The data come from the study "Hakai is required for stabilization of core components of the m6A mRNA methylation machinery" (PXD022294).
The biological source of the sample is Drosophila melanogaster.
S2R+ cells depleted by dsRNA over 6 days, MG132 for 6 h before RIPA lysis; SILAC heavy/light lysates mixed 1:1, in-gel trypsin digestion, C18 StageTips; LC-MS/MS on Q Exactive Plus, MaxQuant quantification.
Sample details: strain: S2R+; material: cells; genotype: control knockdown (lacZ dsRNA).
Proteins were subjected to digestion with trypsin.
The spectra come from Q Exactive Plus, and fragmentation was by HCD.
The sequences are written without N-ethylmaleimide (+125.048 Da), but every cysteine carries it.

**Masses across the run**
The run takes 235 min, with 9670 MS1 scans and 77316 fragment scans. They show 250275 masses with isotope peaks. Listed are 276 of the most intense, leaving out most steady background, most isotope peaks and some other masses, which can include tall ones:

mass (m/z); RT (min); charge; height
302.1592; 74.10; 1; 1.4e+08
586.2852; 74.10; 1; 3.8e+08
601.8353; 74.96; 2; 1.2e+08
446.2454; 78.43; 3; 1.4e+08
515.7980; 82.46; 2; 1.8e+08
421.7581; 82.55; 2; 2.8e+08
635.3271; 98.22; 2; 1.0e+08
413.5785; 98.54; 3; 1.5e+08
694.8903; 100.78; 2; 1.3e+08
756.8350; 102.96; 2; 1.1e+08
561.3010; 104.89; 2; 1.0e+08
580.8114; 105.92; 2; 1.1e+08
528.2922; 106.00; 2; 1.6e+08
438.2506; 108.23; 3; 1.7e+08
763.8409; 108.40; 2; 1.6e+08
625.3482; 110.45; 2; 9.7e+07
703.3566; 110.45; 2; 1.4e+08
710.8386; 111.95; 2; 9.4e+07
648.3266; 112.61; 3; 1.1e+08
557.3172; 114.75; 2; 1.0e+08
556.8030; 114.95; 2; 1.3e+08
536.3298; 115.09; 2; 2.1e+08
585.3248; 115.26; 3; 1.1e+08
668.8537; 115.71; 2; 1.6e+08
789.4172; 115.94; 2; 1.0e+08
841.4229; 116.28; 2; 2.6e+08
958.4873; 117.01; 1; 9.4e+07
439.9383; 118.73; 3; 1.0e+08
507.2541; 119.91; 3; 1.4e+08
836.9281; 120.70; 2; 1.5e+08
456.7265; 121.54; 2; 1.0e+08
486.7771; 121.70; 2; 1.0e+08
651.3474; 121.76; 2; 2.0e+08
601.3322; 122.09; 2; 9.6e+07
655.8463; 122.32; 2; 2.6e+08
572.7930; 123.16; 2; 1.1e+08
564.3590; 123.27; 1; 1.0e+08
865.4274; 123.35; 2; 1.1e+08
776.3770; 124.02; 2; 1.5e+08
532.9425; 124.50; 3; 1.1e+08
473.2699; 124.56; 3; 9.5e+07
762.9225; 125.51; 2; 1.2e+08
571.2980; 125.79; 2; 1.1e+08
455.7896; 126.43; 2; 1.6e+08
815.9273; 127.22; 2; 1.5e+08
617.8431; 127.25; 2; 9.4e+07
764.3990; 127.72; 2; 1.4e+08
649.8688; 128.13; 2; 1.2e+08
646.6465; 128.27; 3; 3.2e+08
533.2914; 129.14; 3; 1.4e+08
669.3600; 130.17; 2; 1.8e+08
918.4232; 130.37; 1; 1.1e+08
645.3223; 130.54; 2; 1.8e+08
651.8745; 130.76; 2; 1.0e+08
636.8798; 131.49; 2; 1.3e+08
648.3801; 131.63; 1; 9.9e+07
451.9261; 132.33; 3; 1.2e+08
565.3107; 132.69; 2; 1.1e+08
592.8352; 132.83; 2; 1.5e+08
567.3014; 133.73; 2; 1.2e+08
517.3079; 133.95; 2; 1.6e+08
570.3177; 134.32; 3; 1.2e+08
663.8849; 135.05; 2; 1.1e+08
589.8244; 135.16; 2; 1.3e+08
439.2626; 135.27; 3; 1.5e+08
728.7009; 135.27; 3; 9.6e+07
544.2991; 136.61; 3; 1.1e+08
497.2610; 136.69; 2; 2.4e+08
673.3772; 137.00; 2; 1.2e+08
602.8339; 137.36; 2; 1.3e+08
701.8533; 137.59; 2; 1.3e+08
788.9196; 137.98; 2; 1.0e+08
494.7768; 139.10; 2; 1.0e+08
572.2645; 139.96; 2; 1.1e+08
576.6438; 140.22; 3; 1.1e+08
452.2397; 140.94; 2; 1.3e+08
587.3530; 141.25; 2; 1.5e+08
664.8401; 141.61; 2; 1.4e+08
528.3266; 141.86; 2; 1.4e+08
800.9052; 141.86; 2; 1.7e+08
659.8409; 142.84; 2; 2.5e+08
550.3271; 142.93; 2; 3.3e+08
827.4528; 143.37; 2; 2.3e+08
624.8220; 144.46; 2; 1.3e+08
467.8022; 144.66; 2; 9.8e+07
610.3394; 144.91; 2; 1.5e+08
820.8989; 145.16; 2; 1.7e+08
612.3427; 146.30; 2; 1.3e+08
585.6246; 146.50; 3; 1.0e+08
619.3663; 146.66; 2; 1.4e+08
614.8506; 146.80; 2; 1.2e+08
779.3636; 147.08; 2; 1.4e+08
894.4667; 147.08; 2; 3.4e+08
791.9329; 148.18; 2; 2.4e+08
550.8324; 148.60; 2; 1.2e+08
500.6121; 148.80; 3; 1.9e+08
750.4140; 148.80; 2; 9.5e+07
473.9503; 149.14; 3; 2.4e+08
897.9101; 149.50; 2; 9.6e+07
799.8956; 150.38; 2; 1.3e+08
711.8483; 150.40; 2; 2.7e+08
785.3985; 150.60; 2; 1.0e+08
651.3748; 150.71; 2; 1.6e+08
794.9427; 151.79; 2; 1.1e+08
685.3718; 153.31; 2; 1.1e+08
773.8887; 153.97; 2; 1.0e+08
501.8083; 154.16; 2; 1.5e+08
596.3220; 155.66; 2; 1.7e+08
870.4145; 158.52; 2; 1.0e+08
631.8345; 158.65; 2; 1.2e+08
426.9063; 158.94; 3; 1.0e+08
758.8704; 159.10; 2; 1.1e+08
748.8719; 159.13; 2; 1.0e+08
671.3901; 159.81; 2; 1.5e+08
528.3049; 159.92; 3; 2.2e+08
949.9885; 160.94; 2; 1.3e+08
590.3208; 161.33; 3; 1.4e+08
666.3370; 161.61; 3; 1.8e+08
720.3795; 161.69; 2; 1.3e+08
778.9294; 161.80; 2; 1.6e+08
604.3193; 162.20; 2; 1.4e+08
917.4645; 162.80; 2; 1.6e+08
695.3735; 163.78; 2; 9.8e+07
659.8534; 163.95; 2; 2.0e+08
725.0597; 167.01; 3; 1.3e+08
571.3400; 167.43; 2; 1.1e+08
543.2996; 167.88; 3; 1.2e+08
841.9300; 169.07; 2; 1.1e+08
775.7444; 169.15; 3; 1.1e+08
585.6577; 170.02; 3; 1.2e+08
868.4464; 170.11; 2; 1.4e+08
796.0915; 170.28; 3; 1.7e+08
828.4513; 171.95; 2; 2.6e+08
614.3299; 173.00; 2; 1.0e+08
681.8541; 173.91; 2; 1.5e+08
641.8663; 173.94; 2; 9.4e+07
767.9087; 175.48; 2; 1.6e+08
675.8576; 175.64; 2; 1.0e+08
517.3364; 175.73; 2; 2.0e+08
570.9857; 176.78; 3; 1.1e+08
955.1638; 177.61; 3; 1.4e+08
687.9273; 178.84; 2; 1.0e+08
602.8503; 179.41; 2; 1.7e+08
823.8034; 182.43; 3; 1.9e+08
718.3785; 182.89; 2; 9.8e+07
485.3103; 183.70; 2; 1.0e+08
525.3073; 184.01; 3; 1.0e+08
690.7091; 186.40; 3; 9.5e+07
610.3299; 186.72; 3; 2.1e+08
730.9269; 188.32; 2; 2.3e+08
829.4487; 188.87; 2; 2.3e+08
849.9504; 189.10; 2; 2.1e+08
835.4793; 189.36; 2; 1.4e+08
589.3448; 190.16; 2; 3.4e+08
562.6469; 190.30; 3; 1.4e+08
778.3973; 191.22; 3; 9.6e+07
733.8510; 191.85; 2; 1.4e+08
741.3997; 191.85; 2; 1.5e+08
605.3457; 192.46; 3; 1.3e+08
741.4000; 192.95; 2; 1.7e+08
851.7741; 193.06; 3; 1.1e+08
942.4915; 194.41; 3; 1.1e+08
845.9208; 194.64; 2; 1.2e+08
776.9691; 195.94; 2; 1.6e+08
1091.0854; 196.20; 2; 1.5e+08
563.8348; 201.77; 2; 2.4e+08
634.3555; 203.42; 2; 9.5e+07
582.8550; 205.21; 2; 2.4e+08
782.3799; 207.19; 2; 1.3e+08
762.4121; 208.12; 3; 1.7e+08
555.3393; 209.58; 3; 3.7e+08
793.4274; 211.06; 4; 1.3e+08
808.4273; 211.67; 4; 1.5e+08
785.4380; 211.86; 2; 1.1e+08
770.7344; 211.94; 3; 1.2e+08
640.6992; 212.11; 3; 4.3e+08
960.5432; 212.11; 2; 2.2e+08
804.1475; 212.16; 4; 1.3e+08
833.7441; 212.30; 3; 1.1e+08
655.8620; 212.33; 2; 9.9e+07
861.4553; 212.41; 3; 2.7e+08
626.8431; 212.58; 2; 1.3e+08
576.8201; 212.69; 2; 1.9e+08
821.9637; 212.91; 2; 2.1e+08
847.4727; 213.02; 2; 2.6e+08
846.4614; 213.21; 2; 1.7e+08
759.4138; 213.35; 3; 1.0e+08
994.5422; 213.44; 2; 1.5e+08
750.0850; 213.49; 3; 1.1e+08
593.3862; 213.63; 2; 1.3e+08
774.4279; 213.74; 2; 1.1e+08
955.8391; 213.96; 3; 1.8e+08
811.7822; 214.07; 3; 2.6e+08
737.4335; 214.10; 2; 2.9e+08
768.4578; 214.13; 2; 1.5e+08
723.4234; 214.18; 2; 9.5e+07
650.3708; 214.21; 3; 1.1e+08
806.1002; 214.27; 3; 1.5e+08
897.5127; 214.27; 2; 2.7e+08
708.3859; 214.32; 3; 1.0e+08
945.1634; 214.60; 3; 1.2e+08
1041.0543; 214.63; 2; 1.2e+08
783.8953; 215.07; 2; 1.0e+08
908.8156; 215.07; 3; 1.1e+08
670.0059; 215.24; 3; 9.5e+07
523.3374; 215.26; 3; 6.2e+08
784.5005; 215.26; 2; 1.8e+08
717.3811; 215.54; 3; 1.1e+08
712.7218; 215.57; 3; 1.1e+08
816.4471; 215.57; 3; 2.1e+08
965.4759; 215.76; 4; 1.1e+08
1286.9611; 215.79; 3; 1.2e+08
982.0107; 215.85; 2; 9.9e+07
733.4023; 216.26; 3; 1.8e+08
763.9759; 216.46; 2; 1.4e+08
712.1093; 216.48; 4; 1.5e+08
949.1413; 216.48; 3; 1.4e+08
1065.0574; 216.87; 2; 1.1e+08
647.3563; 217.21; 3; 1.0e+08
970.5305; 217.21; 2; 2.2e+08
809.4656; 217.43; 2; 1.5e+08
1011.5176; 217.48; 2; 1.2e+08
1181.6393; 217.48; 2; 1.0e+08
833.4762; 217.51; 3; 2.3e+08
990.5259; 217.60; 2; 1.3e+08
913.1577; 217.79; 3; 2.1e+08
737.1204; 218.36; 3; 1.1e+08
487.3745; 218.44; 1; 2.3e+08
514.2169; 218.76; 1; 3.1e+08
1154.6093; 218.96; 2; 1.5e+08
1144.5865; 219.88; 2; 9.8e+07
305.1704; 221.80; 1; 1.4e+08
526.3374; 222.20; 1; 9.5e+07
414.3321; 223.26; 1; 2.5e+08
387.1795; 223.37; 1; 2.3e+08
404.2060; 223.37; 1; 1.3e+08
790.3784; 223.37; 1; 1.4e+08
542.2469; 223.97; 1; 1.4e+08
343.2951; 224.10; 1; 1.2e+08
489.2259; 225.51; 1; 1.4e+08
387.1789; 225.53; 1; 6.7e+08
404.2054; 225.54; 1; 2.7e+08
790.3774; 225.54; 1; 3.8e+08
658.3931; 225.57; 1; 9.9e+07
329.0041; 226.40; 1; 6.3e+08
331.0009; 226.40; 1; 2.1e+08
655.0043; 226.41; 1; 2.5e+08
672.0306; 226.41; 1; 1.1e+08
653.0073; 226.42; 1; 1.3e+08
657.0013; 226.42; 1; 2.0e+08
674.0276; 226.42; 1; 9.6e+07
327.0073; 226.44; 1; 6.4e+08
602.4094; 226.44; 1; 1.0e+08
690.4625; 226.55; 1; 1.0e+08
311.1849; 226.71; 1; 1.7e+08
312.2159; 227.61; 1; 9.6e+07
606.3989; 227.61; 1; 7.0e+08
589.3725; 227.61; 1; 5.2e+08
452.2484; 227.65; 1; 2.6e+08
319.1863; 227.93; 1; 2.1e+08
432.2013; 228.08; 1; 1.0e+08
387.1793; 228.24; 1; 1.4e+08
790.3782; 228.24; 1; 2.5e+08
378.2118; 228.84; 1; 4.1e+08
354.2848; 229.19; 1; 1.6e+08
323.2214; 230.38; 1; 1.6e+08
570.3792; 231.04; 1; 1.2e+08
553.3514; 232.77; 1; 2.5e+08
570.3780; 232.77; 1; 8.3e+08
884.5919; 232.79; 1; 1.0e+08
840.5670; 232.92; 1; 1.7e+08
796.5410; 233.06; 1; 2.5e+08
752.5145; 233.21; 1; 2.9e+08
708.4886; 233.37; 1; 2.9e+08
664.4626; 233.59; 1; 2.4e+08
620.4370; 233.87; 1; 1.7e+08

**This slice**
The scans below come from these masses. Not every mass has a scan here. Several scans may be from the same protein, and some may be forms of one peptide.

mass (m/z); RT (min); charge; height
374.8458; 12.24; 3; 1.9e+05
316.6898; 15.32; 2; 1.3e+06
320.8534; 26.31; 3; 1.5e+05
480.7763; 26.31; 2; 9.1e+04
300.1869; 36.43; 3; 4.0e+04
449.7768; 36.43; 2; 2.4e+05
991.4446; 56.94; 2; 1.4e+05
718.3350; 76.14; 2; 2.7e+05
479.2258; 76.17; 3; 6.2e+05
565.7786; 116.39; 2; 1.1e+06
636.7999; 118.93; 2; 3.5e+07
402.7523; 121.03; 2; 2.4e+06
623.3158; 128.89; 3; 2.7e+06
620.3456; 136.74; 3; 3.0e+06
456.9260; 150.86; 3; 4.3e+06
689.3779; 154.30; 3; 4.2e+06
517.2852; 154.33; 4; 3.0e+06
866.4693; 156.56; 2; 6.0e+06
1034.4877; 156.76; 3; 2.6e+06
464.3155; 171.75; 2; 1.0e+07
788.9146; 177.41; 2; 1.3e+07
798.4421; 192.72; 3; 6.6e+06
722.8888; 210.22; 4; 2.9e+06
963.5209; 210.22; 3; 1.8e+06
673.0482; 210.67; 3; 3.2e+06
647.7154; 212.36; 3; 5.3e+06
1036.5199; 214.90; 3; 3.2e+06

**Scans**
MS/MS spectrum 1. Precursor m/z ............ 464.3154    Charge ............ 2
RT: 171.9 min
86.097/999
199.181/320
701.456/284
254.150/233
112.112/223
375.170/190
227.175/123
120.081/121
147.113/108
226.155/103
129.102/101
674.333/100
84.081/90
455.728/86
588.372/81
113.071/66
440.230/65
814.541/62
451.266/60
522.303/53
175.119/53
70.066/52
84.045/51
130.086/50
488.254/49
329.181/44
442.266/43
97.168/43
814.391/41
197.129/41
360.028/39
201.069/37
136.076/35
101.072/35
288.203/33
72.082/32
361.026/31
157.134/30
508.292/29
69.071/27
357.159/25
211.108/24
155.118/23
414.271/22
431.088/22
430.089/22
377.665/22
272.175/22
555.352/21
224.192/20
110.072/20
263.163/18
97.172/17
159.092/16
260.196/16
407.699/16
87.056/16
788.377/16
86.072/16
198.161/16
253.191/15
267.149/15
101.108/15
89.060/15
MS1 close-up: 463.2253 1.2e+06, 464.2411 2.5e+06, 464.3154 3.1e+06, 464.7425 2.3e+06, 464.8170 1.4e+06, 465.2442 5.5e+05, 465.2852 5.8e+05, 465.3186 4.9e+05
Marked peaks: y1+ +K = 147.11, y2+ +L = 260.20, y5+ +TNL = 588.37, y6+ +I = 701.46, y7+ +L = 814.54, b2+ +LL = 227.18, b5+ +ITN = 555.35, y1-H2O+ = 129.10, y1-NH3+ = 130.09, a2+ = 199.18, int(ITN) = 329.18, int(LITN) = 442.27, immonium K-NH3 = 84.08, immonium L/I = 86.10, immonium N = 87.06, immonium K = 101.11
Proposed peptide: LLITNLLK
Conf.: good, 90%
Source protein: SD10043p (Cap-G, Q7YU89)

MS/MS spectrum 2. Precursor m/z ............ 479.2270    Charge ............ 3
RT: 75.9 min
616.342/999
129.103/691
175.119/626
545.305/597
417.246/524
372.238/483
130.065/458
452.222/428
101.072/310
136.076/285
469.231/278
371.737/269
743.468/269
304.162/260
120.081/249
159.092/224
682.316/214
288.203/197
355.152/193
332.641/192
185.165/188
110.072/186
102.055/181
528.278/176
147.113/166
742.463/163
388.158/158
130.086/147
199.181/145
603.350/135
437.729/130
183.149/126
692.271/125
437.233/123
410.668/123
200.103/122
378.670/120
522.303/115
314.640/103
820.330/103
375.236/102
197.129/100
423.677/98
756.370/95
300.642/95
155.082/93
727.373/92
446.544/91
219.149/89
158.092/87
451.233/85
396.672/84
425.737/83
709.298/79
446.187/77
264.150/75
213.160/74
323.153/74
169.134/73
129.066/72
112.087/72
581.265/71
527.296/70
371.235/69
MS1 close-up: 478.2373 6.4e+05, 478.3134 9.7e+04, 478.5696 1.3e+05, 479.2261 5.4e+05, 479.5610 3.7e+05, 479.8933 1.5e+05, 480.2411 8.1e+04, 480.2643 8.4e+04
Marked peaks: y1+ +R = 175.12, y2+ +E = 304.16, y3+ +I = 417.25, y4+ +Q = 545.31, y5+ +A = 616.34, b5+ = 692.27, b6+ +Q = 820.33, b6++ = 410.67, b7++ +A = 446.19, y1-NH3+ = 158.09, y4-H2O+ = 527.30, y4-NH3+ = 528.28, y4-H2O++ = 264.15, y6-NH3+ = 727.37, immonium Q = 101.07, immonium E = 102.06, immonium R-NH3 = 112.09, immonium W = 159.09
Proposed peptide: M[Oxidation]DKDWQAQIER
Conf.: firm, 99%
Source protein: GTP-binding nuclear protein Ran (Ran, Q9VZ23)

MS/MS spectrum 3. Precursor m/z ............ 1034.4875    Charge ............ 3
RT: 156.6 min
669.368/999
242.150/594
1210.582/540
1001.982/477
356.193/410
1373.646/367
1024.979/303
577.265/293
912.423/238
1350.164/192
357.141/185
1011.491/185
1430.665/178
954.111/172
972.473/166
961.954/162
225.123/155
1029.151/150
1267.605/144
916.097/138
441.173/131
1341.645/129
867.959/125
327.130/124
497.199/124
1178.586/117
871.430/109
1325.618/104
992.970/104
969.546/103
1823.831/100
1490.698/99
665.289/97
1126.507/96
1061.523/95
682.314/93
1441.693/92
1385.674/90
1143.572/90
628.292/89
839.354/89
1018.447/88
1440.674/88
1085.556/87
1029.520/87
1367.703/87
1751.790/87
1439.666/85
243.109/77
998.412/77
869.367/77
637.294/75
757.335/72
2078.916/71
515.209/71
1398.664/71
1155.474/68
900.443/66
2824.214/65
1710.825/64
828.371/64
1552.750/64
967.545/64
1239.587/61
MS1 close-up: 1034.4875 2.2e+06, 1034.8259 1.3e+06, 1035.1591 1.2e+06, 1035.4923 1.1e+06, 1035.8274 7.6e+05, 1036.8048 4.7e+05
Marked peaks: y6+ = 669.37, y8+ +SD = 871.43, y9+ +T = 972.47, y10+ +L = 1085.56, y12+ +YH = 1385.67, y16+ = 1823.83, y16++ = 912.42, y17++ +V = 961.95, y18++ +V = 1011.49, y22++ = 1210.58, y23++ +N = 1267.61, y25++ +PD = 1373.65, y25+++ = 916.10, y26++ +N = 1430.67, y26+++ = 954.11, b2+ +LQ = 242.15, b3+ +N = 356.19, b6+ +PDN = 682.31, y22-CH4SO++ = 1178.59, y25-CH4SO++ = 1341.65, y26-CH4SO++ = 1398.66, b2-NH3+ = 225.12, b6-NH3+ = 665.29, int(QN) = 243.11, int(NPD) = 327.13, int(NPDN) = 441.17
Proposed peptide: LQNPDNPSDVVVGAYM[Oxidation]YHLTSDPSPNVR
Conf.: good, 90%
Source protein: SD10043p (Cap-G, Q7YU89)

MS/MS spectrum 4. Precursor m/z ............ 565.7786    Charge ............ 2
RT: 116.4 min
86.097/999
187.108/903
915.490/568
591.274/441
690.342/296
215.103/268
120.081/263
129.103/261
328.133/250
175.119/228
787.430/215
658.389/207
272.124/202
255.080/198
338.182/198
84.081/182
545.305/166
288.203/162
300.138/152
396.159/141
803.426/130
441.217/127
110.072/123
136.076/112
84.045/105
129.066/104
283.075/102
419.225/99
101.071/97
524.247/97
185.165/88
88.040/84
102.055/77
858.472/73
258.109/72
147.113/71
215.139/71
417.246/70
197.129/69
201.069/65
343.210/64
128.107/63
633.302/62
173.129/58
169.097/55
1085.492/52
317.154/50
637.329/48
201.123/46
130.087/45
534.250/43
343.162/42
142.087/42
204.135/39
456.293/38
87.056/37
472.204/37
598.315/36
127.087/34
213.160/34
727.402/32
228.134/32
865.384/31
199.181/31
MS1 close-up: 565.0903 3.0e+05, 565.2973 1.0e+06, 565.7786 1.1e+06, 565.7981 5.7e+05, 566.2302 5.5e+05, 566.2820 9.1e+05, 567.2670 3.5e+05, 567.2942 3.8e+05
Marked peaks: y1+ +K = 147.11, y2+ +G = 204.14, y5+ +GGT = 419.23, y6+ +D = 534.25, y7+ +G = 591.27, y8+ +V = 690.34, y9+ +L = 803.43, b2+ +CV = 328.13, b3+ +L = 441.22, y1-H2O+ = 129.10, y1-NH3+ = 130.09, y2-NH3+ = 187.11, a1+ = 201.07, a2+ = 300.14, int(VGD) = 272.12, immonium K-NH3 = 84.08, immonium L/I = 86.10, immonium D = 88.04
Proposed peptide: CVLVGDGGTGK
Conf.: firm, 99%
Source protein: GTP-binding nuclear protein Ran (Ran, Q9VZ23)

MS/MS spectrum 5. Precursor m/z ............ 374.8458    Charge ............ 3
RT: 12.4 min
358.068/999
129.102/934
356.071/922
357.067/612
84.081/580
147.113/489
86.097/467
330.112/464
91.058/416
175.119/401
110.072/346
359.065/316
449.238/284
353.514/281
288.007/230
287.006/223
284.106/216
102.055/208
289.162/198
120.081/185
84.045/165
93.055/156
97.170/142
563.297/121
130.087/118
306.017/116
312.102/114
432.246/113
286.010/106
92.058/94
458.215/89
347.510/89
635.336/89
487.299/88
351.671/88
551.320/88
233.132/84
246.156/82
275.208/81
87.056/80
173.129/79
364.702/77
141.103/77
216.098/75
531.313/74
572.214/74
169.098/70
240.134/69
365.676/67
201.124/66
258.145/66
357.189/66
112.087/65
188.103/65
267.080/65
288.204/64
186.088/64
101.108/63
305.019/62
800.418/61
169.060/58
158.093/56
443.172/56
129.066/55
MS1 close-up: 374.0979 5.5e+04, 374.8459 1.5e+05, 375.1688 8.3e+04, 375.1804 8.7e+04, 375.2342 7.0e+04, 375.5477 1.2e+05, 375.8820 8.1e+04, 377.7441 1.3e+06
Marked peaks: y1+ +K = 147.11, y2+ +K = 275.21, y4+ +FE = 551.32, b4+ = 443.17, b5+ +E = 572.21, y1-H2O+ = 129.10, y1-NH3+ = 130.09, precursor-CH4SO+++ = 353.51, immonium E-H2O = 84.05, immonium K-NH3 = 84.08, immonium K = 101.11, immonium E = 102.06, immonium H = 110.07, immonium F = 120.08
Proposed peptide: HM[Oxidation]TGEFEKK
Conf.: fair, 70%
Source protein: GTP-binding nuclear protein Ran (Ran, Q9VZ23), if the peptide is right

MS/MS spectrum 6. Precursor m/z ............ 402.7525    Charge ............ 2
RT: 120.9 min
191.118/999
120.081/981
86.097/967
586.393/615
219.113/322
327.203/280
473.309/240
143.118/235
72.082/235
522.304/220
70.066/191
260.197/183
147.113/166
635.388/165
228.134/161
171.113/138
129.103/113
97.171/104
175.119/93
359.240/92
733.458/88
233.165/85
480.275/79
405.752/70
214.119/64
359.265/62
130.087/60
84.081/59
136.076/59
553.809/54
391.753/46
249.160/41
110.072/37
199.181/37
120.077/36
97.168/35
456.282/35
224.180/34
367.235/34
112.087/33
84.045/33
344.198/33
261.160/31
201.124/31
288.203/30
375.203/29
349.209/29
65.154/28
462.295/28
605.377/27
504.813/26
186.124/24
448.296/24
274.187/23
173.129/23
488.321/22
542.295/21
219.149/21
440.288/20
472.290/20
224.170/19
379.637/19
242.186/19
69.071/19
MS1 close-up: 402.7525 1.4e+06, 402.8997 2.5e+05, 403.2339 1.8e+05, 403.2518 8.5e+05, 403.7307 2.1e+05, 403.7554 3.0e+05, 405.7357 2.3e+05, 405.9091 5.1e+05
Marked peaks: y1+ +K = 147.11, y2+ +L = 260.20, y3+ +V = 359.27, y4+ +N = 473.31, y5+ +I = 586.39, y6+ +F = 733.46, y6++ = 367.24, b2+ +AF = 219.11, y1-H2O+ = 129.10, y1-NH3+ = 130.09, y2-H2O+ = 242.19, y4-NH3+ = 456.28, a2+ = 191.12, int(NV-CO) = 186.12, int(NV) = 214.12, int(IN) = 228.13, int(FI-CO) = 233.17, int(FI) = 261.16, int(INV) = 327.20, int(FIN) = 375.20, int(INVL) = 440.29, immonium V = 72.08, immonium K-NH3 = 84.08, immonium L/I = 86.10, immonium F = 120.08
Proposed peptide: AFINVLK
Conf.: firm, 99%
Source protein: SD10043p (Cap-G, Q7YU89)

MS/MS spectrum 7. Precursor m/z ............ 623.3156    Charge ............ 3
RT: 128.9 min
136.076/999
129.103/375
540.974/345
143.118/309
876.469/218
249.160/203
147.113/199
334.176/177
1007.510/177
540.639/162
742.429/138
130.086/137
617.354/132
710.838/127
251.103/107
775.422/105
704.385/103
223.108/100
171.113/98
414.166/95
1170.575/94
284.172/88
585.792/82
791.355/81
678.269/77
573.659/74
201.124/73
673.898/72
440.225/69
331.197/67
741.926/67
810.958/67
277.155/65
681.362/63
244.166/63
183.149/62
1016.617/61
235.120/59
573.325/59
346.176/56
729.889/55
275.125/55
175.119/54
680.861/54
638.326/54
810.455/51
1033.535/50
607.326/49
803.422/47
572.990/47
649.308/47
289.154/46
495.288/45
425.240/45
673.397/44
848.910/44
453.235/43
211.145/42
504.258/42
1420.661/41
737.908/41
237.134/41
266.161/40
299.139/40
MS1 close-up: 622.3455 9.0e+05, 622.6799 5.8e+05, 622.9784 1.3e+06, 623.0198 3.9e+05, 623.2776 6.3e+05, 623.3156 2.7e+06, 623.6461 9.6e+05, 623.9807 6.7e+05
Marked peaks: y1+ +K = 147.11, y2+ +H = 284.17, y5+ +PHV = 617.35, y6+ +S = 704.39, y7+ +A = 775.42, y8+ +T = 876.47, y9+ +M = 1007.51, y9++ = 504.26, y10+ +Y = 1170.58, y10++ = 585.79, y12+ +SY = 1420.66, y12++ = 710.84, y14++ +YI = 848.91, b2+ +GL = 171.11, b3+ +Y = 334.18, y1-H2O+ = 129.10, y1-NH3+ = 130.09, y2-H2O+ = 266.16, a2+ = 143.12, int(IS) = 201.12, int(SY-CO) = 223.11, int(PH) = 235.12, int(HV) = 237.13, int(LY-CO) = 249.16, int(SY) = 251.10, int(LY) = 277.16, int(SYY) = 414.17, immonium Y = 136.08
Proposed peptide: GLYISYYMTASPHVHK picked at isotope +1
Conf.: firm, 99%
Source protein: SD10043p (Cap-G, Q7YU89)

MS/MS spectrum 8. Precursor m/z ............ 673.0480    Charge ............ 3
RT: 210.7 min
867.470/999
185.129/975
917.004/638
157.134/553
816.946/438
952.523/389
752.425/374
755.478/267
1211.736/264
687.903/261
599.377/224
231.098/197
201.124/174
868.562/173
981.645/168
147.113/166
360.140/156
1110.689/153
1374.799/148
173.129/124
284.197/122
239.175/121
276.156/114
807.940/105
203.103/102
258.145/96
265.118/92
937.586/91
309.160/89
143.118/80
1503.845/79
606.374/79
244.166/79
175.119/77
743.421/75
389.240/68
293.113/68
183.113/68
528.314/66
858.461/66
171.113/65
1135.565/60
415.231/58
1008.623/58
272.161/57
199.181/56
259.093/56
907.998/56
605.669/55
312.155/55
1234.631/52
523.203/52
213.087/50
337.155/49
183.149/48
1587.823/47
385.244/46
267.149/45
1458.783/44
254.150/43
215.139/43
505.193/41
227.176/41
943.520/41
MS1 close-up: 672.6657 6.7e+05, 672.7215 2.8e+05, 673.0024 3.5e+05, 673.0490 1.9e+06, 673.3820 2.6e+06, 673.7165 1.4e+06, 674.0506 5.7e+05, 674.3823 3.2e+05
Marked peaks: y1+ +K = 147.11, y2+ +E = 276.16, y3+ +L = 389.24, y5+ +PL = 599.38, y6+ +R = 755.48, y7+ +I = 868.56, y8+ +L = 981.65, y9+ +E = 1110.69, y10+ +T = 1211.74, y10++ = 606.37, y11+ +Y = 1374.80, y11++ = 687.90, y12+ +E = 1503.85, y12++ = 752.43, y13++ +E = 816.95, y14++ +T = 867.47, y15++ +V = 917.00, y16++ +A = 952.52, b2+ +IA = 185.13, b3+ +V = 284.20, b4+ +T = 385.24, y2-H2O+ = 258.15, y12-H2O++ = 743.42, y13-H2O++ = 807.94, y14-H2O++ = 858.46, y15-H2O++ = 908.00, y16-H2O++ = 943.52, a2+ = 157.13, int(AV-CO) = 143.12, int(AV) = 171.11, int(VT-CO) = 173.13, int(VT-H2O) = 183.11, int(LI-CO) = 199.18, int(VT) = 201.12, int(TE-CO) = 203.10, int(TE-H2O) = 213.09, int(LI) = 227.18, int(TE) = 231.10, int(AVT-H2O) = 254.15, int(EE) = 259.09, int(YT) = 265.12, int(AVT) = 272.16, int(EY) = 293.11, int(TEE) = 360.14, int(TEEY) = 523.20
Proposed peptide: IAVTEEYTELIRPLLEK
Conf.: firm, 99%
Source protein: SD10043p (Cap-G, Q7YU89)

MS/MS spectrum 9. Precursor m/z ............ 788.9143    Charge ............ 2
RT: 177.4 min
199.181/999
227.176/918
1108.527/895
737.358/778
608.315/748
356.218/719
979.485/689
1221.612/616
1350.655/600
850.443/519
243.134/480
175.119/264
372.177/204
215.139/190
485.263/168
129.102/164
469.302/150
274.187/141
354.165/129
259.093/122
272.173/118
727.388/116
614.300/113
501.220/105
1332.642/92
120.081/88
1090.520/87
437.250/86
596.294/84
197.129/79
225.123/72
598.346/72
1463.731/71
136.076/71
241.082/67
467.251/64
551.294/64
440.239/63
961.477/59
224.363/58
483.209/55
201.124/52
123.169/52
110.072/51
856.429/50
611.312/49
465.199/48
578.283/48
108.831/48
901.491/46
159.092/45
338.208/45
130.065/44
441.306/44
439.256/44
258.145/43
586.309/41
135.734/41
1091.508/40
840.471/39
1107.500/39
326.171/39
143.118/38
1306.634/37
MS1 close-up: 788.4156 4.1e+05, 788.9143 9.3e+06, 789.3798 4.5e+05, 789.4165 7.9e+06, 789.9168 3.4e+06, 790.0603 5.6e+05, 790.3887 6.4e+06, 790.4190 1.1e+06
Marked peaks: y1+ +R = 175.12, y2+ +V = 274.19, y3+ +Y = 437.25, y4+ +N = 551.29, y5+ +G = 608.32, y6+ +E = 737.36, y7+ +L = 850.44, y8+ +E = 979.49, y9+ +E = 1108.53, y10+ +L = 1221.61, y10++ = 611.31, y11+ +E = 1350.66, y12+ +L = 1463.73, b2+ +IL = 227.18, b3+ +E = 356.22, b4+ +L = 469.30, b5+ +E = 598.35, b6+ +E = 727.39, b7+ +L = 840.47, y8-H2O+ = 961.48, y9-H2O+ = 1090.52, y9-NH3+ = 1091.51, y11-H2O+ = 1332.64, b3-H2O+ = 338.21, a2+ = 199.18, a4+ = 441.31, int(LE-CO) = 215.14, int(LE-H2O) = 225.12, int(EE-H2O) = 241.08, int(LE) = 243.13, int(EE) = 259.09, int(ELE-H2O) = 354.17, int(ELE) = 372.18, int(LELE) = 485.26, int(ELEE) = 501.22, immonium Y = 136.08
Proposed peptide: ILELEELEGNYVR
Conf.: firm, 99%
Source protein: SD10043p (Cap-G, Q7YU89)

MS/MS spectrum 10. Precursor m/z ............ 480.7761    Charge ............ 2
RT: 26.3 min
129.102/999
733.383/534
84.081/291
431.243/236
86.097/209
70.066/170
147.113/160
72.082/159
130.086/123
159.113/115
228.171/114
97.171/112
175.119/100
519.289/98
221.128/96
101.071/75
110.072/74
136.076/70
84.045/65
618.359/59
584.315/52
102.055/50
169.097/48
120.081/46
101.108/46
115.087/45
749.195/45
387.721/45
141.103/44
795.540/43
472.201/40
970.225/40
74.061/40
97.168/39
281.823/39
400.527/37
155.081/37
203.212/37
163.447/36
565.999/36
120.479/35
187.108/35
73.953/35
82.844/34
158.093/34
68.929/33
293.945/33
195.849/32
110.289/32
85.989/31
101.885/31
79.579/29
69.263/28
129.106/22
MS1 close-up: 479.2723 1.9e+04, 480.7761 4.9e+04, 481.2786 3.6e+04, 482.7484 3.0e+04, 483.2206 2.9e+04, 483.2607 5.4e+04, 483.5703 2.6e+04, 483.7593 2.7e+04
Marked peaks: y1+ +R = 175.12, y5+ = 519.29, y6+ +V = 618.36, y7+ +D = 733.38, y8++ +K = 431.24, b2+ +VK = 228.17, y1-NH3+ = 158.09, immonium V = 72.08, immonium K-NH3 = 84.08, immonium K = 101.11
Proposed peptide: VKDVSASVR
Conf.: good, 85%
Source protein: SD10043p (Cap-G, Q7YU89)

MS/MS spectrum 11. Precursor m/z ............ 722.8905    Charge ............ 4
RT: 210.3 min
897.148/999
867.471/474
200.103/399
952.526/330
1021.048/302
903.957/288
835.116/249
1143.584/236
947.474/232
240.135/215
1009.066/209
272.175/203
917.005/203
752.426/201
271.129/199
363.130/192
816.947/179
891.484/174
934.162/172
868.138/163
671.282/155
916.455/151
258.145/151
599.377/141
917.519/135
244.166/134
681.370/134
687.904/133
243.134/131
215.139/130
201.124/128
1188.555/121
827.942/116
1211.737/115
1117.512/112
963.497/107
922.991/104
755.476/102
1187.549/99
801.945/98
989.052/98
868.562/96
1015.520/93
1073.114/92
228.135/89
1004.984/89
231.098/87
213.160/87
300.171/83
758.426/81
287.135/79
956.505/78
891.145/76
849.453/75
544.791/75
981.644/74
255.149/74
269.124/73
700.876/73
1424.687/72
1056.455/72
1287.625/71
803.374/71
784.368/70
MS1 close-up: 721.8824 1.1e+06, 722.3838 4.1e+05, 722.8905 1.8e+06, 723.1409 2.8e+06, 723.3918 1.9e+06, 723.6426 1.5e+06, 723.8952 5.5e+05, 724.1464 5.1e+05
Relative to scan 8, the neutral mass is about 871.41 Da heavier. Shared peaks include scan 8's y8+, y10+, y11++, y12++, y13++, y14++, y15++ and y16++.
Marked peaks: y5+ = 599.38, y6+ +R = 755.48, y7+ +I = 868.56, y8+ +L = 981.64, y10+ +TE = 1211.74, y11++ +Y = 687.90, y12++ +E = 752.43, y13++ +E = 816.95, y14++ +T = 867.47, y15++ +V = 917.01, y16++ +A = 952.53, y17++ +I = 1009.07, y18++ +K = 1073.11, y21+++ +NDE = 835.12, y22+++ +V = 868.14, y23+++ +S = 897.15, b2+ +AQ = 200.10, b3+ +S = 287.14, y2-H2O+ = 258.15, b3-H2O+ = 269.12, int(VT) = 201.12, int(EL-CO) = 215.14, int(TE) = 231.10, int(EL) = 243.13
Proposed peptide: AQSVNDEKIAVTEEYTELIRPLLEK
Conf.: good, 90%
Source protein: SD10043p (Cap-G, Q7YU89)

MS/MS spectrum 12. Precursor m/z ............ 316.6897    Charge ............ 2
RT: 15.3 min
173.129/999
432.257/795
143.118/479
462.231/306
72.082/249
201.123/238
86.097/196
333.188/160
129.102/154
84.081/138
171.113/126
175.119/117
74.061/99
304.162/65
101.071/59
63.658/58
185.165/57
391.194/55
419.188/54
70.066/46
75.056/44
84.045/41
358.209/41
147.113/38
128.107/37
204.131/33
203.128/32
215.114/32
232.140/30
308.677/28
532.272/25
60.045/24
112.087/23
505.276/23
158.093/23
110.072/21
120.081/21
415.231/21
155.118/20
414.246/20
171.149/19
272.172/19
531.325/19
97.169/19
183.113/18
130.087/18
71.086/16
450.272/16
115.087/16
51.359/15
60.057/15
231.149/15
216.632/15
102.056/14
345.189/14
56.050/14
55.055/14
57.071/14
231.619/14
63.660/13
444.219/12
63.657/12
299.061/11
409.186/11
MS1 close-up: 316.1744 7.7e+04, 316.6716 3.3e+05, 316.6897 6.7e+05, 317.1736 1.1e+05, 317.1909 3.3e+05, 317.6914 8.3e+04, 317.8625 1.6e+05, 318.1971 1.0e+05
Marked peaks: y1+ +K = 147.11, y2+ +G = 204.13, y6+ = 531.33, y1-H2O+ = 129.10, y1-NH3+ = 130.09, a1+ = 74.06, immonium K-NH3 = 84.08
Proposed peptide: TKAAGGK
Conf.: speculative, 35%
Source protein: SD10043p (Cap-G, Q7YU89), if the peptide is right

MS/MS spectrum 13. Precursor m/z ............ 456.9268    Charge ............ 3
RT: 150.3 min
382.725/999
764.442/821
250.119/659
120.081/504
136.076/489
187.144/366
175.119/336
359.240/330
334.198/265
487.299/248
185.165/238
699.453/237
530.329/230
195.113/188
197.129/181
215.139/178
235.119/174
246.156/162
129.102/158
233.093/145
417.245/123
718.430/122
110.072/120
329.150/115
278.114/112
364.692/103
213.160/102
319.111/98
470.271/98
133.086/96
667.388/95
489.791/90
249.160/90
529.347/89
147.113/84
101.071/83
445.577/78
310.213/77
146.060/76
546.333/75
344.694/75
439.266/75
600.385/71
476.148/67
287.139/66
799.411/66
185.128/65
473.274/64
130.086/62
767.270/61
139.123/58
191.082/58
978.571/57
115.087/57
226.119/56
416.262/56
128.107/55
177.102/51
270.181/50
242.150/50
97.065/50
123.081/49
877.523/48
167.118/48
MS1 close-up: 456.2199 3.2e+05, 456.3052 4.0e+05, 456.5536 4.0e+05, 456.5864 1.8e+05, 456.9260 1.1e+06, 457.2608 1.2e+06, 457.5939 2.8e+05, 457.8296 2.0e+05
Marked peaks: y1+ +R = 175.12, y3+ +LE = 417.25, y4+ +I = 530.33, y5+ +H = 667.39, y5++ = 334.20, y6+ +P = 764.44, y6++ = 382.73, y7+ +I = 877.52, y7++ = 439.27, y8+ +T = 978.57, y8++ = 489.79, y9++ +I = 546.33, b2+ +NY = 278.11, a2+ = 250.12, int(IT-CO) = 187.14, int(IT-H2O) = 197.13, int(IT) = 215.14, int(PH) = 235.12, immonium H = 110.07, immonium Y = 136.08
Proposed peptide: NYITIPHILER
Conf.: firm, 99%
Source protein: SD10043p (Cap-G, Q7YU89)
Probably co-isolated: VLGLLLAGR [z=2] - b2+ = 213.16, b3+ = 270.18, y4+ = 416.26, y5+ = 529.35, y7+ = 699.45

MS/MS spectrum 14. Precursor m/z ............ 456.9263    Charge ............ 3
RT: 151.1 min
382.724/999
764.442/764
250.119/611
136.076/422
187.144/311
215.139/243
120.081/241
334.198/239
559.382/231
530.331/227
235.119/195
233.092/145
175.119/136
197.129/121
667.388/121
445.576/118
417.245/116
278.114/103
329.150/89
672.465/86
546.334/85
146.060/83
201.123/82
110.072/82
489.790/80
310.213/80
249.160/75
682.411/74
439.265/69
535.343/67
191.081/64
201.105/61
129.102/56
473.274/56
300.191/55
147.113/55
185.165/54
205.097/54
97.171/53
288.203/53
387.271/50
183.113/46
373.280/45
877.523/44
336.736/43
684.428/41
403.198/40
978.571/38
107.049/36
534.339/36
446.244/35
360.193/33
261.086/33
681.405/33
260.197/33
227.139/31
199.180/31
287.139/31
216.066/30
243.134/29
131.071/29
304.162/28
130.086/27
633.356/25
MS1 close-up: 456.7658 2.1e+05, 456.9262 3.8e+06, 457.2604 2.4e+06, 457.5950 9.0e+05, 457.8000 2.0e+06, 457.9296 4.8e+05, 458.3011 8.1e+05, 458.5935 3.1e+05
Same precursor as scan 13. Recurring here: scan 13's y5++, y6+, y6++, y7+, y7++, y8+, y8++ and y9++.
Marked peaks: y1+ +R = 175.12, y2+ +E = 304.16, y3+ +L = 417.25, y4+ +I = 530.33, y5+ +H = 667.39, y5++ = 334.20, y6+ +P = 764.44, y6++ = 382.72, y7+ +I = 877.52, y7++ = 439.27, y8+ +T = 978.57, y8++ = 489.79, y9++ +I = 546.33, b2+ +NY = 278.11, y2-NH3+ = 287.14, b2-NH3+ = 261.09, a2+ = 250.12, int(IT-CO) = 187.14, int(IT-H2O) = 197.13, int(IT) = 215.14, int(PH) = 235.12, int(LE) = 243.13, immonium H = 110.07, immonium Y = 136.08
Proposed peptide: NYITIPHILER
Conf.: firm, 99%
Source protein: SD10043p (Cap-G, Q7YU89)

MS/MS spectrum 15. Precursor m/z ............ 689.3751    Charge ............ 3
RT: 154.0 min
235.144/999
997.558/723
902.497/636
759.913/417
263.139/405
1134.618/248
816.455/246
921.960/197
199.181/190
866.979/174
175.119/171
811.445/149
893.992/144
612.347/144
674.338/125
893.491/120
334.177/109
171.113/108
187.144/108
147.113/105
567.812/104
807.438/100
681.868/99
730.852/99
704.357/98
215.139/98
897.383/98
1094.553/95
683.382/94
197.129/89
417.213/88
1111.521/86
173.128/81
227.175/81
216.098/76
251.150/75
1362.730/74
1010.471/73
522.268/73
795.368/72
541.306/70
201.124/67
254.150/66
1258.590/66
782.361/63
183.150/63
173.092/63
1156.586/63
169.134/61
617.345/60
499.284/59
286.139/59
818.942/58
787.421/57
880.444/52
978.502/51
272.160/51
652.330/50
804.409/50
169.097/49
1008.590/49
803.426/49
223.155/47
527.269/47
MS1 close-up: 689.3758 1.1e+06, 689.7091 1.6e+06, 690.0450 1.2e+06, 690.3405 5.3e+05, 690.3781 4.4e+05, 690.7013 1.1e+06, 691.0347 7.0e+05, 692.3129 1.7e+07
Marked peaks: y1+ +R = 175.12, y4+ +HTN = 527.27, y5+ +F = 674.34, y6+ +I = 787.42, y8+ +PL = 997.56, y8++ = 499.28, y9+ +H = 1134.62, y9++ = 567.81, y10++ +V = 617.35, y11+ +E = 1362.73, y11++ = 681.87, y13++ +GV = 759.91, y14++ +L = 816.46, y15++ +T = 866.98, y16++ +A = 902.50, b2+ +YV = 263.14, b3+ +A = 334.18, y16-H2O++ = 893.49, y16-NH3++ = 893.99, b4-H2O+ = 417.21, a2+ = 235.14, int(VA) = 171.11, int(AT) = 173.09, int(TL-CO) = 187.14, int(TL-H2O) = 197.13, int(LI-CO) = 199.18, int(TL) = 215.14, int(TN) = 216.10, int(LI) = 227.18, int(VAT-H2O) = 254.15, int(VAT) = 272.16, int(GVE) = 286.14
Proposed peptide: YVATLGVEVHPLIFHTNR
Conf.: firm, 99%
Source protein: GTP-binding nuclear protein Ran (Ran, Q9VZ23)

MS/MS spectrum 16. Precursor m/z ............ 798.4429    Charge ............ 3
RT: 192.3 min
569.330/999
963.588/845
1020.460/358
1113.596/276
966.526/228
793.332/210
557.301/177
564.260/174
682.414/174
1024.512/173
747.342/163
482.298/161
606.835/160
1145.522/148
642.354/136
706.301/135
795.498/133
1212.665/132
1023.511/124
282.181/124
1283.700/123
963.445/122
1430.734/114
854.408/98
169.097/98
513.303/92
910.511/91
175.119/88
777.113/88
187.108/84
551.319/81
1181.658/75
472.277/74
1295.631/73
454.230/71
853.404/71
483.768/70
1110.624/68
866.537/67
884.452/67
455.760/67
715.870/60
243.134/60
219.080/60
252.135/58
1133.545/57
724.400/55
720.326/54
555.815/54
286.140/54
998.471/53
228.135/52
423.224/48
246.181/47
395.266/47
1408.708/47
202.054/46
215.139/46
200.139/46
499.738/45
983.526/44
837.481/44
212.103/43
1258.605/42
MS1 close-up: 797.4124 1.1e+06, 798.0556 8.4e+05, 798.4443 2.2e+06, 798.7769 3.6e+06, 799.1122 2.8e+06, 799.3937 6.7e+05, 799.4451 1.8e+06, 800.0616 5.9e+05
Marked peaks: y2+ +VK = 246.18, y4+ +PE = 472.28, y5+ +P = 569.33, y6+ +L = 682.41, y7+ +L = 795.50, y8+ +A = 866.54, y9+ +P = 963.59, y9++ = 482.30, y10+ +M[Oxidation] = 1110.62, y10++ = 555.82, y11+ +A = 1181.66, b5+ = 513.30, b7+ +PN = 724.40, b8+ +L = 837.48, b9+ +E = 966.53, b9++ = 483.77, b10+ +F = 1113.60, b10++ = 557.30, b11+ +V = 1212.67, b11++ = 606.84, b12+ +A = 1283.70, b12++ = 642.35, b13+ +M[Oxidation] = 1430.73, b13++ = 715.87, y5-H2O+ = 551.32, precursor-CH4SO+++ = 777.11, int(PA) = 169.10, int(NL-CO) = 200.14, int(PN) = 212.10, int(LE-CO) = 215.14, int(AM[Oxidation]) = 219.08, int(NL) = 228.14, int(LE) = 243.13, int(PAL) = 282.18, int(PALL) = 395.27, int(PPEV) = 423.22, int(PNLE) = 454.23
Proposed peptide: KLVGDPNLEFVAM[Oxidation]PALLPPEVK
Conf.: firm, 99%
Source protein: GTP-binding nuclear protein Ran (Ran, Q9VZ23)

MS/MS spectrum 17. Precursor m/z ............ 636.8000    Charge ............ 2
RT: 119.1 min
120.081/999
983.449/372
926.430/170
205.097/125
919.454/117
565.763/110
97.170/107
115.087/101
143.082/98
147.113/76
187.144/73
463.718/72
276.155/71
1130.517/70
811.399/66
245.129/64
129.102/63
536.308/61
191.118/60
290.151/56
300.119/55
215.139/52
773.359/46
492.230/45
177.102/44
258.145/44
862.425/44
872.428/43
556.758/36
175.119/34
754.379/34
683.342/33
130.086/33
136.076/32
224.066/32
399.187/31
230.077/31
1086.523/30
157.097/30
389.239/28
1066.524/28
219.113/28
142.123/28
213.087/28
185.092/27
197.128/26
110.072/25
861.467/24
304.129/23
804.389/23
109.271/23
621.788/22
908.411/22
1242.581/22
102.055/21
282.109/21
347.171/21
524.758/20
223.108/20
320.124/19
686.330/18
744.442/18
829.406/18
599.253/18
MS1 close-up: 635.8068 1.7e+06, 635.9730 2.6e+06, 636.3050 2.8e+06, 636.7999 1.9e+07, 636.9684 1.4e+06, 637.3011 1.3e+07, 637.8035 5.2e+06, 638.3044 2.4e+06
Marked peaks: -
Proposed peptide: unidentified

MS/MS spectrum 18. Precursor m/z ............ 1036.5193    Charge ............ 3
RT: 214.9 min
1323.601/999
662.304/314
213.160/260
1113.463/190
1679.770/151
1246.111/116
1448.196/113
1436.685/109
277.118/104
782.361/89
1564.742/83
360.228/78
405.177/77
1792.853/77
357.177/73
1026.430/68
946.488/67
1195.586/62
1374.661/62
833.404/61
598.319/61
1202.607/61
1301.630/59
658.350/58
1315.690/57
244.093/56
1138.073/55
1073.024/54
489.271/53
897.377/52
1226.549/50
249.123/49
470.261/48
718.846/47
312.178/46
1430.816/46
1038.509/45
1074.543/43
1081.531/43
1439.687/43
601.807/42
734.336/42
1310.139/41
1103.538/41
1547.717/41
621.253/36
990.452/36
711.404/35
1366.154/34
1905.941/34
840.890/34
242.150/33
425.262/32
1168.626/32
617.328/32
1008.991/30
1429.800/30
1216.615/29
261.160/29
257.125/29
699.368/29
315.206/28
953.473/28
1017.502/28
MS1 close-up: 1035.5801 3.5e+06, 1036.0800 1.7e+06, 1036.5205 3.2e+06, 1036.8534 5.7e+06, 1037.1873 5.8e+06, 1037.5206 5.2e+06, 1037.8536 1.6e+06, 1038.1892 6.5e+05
Marked peaks: y2+ +HR = 312.18, y3+ +L = 425.26, y5+ +CE = 782.36, y7+ +ED = 1026.43, y8+ +S = 1113.46, y9+ +L = 1226.55, y10+ +P = 1323.60, y10++ = 662.30, y11+ +L = 1436.69, y11++ = 718.85, y12+ +Q = 1564.74, y13+ +D = 1679.77, y14+ +I = 1792.85, y15+ +L = 1905.94, y15++ = 953.47, y16++ +Q = 1017.50, y17++ +Q = 1081.53, y18++ +I = 1138.07, y19++ +D = 1195.59, y20++ +T = 1246.11, y21++ +Q = 1310.14, y22++ +E = 1374.66, y23++ +F = 1448.20, b2+ +VI = 213.16, b3+ +F = 360.23, b4+ +E = 489.27, b5+ +Q = 617.33, b7+ +TD = 833.40, b8+ +I = 946.49, b9+ +Q = 1074.54, b10+ +Q = 1202.61, b11+ +L = 1315.69, y12-NH3+ = 1547.72, y16-NH3++ = 1008.99, y17-NH3++ = 1073.02, y21-NH3++ = 1301.63, y22-NH3++ = 1366.15, y23-NH3++ = 1439.69, int(IQ) = 242.15, int(DQ) = 244.09, int(FE-CO) = 249.12, int(QQ) = 257.13, int(IF) = 261.16, int(FE) = 277.12, int(DIQ) = 357.18, int(FEQ) = 405.18, int(QLID) = 470.26
Proposed peptide: VIFEQTDIQQLIDQLPLSEDCELHR
Conf.: firm, 99%
Source protein: SD10043p (Cap-G, Q7YU89)

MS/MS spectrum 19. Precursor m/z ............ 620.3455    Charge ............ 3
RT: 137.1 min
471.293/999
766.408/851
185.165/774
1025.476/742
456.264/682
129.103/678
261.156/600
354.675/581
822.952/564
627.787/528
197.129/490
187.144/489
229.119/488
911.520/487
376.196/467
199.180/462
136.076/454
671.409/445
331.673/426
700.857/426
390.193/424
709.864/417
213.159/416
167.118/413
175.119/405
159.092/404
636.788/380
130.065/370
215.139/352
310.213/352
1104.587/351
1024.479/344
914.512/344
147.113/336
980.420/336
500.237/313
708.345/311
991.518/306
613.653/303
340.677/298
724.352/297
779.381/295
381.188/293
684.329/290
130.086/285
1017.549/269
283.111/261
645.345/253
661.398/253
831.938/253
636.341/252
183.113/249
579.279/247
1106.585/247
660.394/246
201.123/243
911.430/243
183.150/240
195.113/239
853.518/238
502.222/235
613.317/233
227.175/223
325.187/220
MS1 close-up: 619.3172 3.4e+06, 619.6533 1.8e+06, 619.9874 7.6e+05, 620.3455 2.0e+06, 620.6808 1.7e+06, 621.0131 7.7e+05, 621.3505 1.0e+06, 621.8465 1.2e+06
Marked peaks: y1+ +K = 147.11, y6+ = 661.40, y9+ +NDT = 991.52, y12++ +QGL = 645.35, y13++ +E = 709.86, y14++ +L = 766.41, y15++ +L = 822.95, b2+ +LT = 215.14, y1-H2O+ = 129.10, y1-NH3+ = 130.09, y12-H2O++ = 636.34, y13-H2O++ = 700.86, b2-H2O+ = 197.13, b3-H2O+ = 310.21, a2+ = 187.14
Proposed peptide: LTLLEQGLNDTSATVRK
Conf.: firm, 99%
Source protein: SD10043p (Cap-G, Q7YU89)

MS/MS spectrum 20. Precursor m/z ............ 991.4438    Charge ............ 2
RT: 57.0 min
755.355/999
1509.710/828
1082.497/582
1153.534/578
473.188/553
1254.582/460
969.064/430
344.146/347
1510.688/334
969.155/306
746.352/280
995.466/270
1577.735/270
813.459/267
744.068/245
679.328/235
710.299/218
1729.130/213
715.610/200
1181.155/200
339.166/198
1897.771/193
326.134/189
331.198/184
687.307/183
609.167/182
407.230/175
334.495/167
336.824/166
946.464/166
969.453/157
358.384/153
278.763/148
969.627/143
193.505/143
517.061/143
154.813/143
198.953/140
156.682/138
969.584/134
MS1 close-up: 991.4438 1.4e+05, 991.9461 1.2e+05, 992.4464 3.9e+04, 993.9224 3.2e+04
Marked peaks: -
Proposed peptide: unknown

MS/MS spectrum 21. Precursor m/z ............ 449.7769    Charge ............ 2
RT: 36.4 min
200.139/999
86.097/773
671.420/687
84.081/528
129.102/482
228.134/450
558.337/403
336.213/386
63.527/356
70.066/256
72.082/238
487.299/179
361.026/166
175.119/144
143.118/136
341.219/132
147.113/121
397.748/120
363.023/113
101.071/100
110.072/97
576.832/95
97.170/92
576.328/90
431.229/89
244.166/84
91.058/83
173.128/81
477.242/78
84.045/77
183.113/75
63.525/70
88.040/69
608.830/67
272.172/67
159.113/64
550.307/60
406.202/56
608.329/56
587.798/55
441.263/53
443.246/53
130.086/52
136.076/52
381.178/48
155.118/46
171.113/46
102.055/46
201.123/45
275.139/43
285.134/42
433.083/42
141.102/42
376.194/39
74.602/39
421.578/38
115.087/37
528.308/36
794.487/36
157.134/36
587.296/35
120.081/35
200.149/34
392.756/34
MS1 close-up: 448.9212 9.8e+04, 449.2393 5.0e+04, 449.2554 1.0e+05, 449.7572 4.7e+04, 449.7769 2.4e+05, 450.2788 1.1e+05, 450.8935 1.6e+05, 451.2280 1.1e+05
Marked peaks: y1+ +R = 175.12, y2+ +P = 272.17, y4+ +SK = 487.30, y5+ +A = 558.34, y6+ +L = 671.42, y6++ = 336.21, y7++ +I = 392.76, b2+ +NI = 228.13, b3+ +L = 341.22, a2+ = 200.14, precursor-NH3++ = 441.26, immonium P = 70.07, immonium K-NH3 = 84.08, immonium L/I = 86.10
Proposed peptide: NILASKPR
Conf.: firm, 99%
Source protein: Histone chaperone asf1 (asf1, Q9V464)

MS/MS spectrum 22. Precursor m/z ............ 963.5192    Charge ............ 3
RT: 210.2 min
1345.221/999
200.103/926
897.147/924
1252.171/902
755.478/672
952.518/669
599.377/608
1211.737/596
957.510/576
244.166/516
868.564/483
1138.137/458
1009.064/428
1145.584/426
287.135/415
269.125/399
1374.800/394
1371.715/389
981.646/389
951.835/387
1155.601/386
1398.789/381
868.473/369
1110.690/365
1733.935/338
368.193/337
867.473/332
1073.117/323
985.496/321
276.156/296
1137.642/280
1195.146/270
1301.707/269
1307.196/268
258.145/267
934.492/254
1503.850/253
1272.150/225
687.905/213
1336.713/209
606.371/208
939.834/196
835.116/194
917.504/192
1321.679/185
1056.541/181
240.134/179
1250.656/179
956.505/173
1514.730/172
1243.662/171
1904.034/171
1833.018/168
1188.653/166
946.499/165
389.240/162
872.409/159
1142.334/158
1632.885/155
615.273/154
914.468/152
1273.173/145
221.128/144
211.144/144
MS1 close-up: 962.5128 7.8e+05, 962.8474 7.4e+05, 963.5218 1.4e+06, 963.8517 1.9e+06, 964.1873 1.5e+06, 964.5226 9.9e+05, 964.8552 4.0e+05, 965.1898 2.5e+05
Same neutral mass as scan 11, at another charge and at about the same time. The peaks in common include that scan's y8+, y10+, y11++, y14++, y16++, y17++, y18++ and y23+++.
Marked peaks: y2+ +EK = 276.16, y3+ +L = 389.24, y5+ +PL = 599.38, y6+ +R = 755.48, y7+ +I = 868.56, y8+ +L = 981.65, y9+ +E = 1110.69, y10+ +T = 1211.74, y10++ = 606.37, y11+ +Y = 1374.80, y11++ = 687.91, y12+ +E = 1503.85, y13+ +E = 1632.89, y14+ +T = 1733.94, y14++ = 867.47, y15+ +V = 1833.02, y16+ +A = 1904.03, y16++ = 952.52, y17++ +I = 1009.06, y18++ +K = 1073.12, y19++ +E = 1137.64, y20++ +D = 1195.15, y21++ +N = 1252.17, y22++ +V = 1301.71, y23++ +S = 1345.22, y23+++ = 897.15, y24+++ +Q = 939.83, b2+ +AQ = 200.10, b3+ +S = 287.14, b6+ +VND = 615.27, b8+ +EK = 872.41, b9+ +I = 985.50, b10+ +A = 1056.54, b11+ +V = 1155.60, b14+ +TEE = 1514.73, b20++ = 1145.58, b22++ +PL = 1250.66, b23++ +L = 1307.20, b24++ +E = 1371.72, y2-H2O+ = 258.15, y21-NH3++ = 1243.66, y23-NH3++ = 1336.71, b3-H2O+ = 269.13, b4-H2O+ = 368.19, precursor-H2O+++ = 957.51, int(PL) = 211.14, y19++ M+1 = 1138.14
Proposed peptide: AQSVNDEKIAVTEEYTELIRPLLEK
Conf.: good, 90%
Source protein: SD10043p (Cap-G, Q7YU89)

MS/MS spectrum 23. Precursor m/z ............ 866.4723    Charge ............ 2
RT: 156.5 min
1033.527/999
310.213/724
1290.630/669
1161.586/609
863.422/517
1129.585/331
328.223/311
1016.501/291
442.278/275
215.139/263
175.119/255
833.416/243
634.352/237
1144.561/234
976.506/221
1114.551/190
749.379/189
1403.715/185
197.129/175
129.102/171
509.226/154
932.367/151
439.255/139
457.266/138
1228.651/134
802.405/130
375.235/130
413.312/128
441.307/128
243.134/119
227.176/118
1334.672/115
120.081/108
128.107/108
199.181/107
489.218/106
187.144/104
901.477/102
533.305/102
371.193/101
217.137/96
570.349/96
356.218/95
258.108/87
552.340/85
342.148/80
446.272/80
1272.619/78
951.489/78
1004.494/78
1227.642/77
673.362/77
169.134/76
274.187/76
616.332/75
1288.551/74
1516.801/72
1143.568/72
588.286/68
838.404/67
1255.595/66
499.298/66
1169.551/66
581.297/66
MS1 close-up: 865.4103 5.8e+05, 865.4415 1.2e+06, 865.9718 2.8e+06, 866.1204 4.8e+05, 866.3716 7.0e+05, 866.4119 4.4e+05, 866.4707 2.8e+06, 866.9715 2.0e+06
Marked peaks: y1+ +R = 175.12, y2+ +V = 274.19, y3+ +T = 375.24, y4+ +A = 446.27, y5+ +S = 533.31, y6+ +T = 634.35, y7+ +D = 749.38, y8+ +N = 863.42, y9+ +L = 976.51, y10+ +G = 1033.53, y11+ +Q = 1161.59, y11++ = 581.30, y12+ +E = 1290.63, y13+ +L = 1403.72, y14+ +L = 1516.80, b2+ +LT = 215.14, b3+ +L = 328.22, b4+ +L = 441.31, b5+ +E = 570.35, y10-NH3+ = 1016.50, y11-H2O+ = 1143.57, y11-NH3+ = 1144.56, y12-H2O+ = 1272.62, b2-H2O+ = 197.13, b3-H2O+ = 310.21, b5-H2O+ = 552.34, a2+ = 187.14, a4+ = 413.31, int(LL-CO) = 199.18, int(LL) = 227.18, int(LE) = 243.13, int(EQ) = 258.11, int(LLE) = 356.22, int(LEQ) = 371.19, int(TLLE) = 457.27
Proposed peptide: LTLLEQGLNDTSATVR picked at isotope +1
Conf.: firm, 99%
Source protein: SD10043p (Cap-G, Q7YU89)

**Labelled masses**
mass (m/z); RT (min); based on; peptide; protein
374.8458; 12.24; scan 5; HM[Oxidation]TGEFEKK (uncertain); Ran, if the peptide is right
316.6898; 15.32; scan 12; TKAAGGK (only a guess); Cap-G, if the peptide is right
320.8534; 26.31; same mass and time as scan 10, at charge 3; VKDVSASVR; Cap-G
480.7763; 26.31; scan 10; VKDVSASVR; Cap-G
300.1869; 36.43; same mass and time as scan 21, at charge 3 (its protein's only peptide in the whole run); NILASKPR; asf1 (rests on one peptide)
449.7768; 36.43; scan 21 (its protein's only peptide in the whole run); NILASKPR; asf1 (rests on one peptide)
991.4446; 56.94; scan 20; unknown; -
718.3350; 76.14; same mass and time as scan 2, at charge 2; M[Oxidation]DKDWQAQIER; Ran
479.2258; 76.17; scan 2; M[Oxidation]DKDWQAQIER; Ran
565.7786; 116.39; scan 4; CVLVGDGGTGK; Ran
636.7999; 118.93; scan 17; unknown; -
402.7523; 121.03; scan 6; AFINVLK; Cap-G
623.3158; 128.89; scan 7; GLYISYYMTASPHVHK picked at isotope +1; Cap-G
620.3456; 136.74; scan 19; LTLLEQGLNDTSATVRK; Cap-G
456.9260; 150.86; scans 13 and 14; NYITIPHILER; Cap-G
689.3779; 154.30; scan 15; YVATLGVEVHPLIFHTNR; Ran
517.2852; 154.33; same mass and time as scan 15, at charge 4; YVATLGVEVHPLIFHTNR; Ran
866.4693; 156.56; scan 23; LTLLEQGLNDTSATVR picked at isotope +1; Cap-G
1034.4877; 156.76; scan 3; LQNPDNPSDVVVGAYM[Oxidation]YHLTSDPSPNVR; Cap-G
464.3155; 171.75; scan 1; LLITNLLK; Cap-G
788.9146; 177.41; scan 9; ILELEELEGNYVR; Cap-G
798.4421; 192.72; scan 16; KLVGDPNLEFVAM[Oxidation]PALLPPEVK; Ran
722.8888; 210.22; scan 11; AQSVNDEKIAVTEEYTELIRPLLEK; Cap-G
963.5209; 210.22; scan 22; AQSVNDEKIAVTEEYTELIRPLLEK; Cap-G
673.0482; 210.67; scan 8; IAVTEEYTELIRPLLEK; Cap-G
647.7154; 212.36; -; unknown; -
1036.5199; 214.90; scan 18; VIFEQTDIQQLIDQLPLSEDCELHR; Cap-G

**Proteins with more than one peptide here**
- Scans 1, 3, 6, 7, 8, 9, 10, 11, 13, 14, 18, 19, 22 and 23: 12 peptides of SD10043p (Cap-G, Q7YU89). These scans cover residues 91-97, 186-194, 204-231, 241-251, 281-297, 344-368, 457-464, 540-552, 559-583 and 604-619 of its 1351 residues. Scan 12 may belong here too.
- Scans 2, 4, 15 and 16: 4 peptides of GTP-binding nuclear protein Ran (Ran, Q9VZ23). These scans cover residues 13-23, 39-56 and 167-199 of its 216 residues. Scan 5 may belong here too.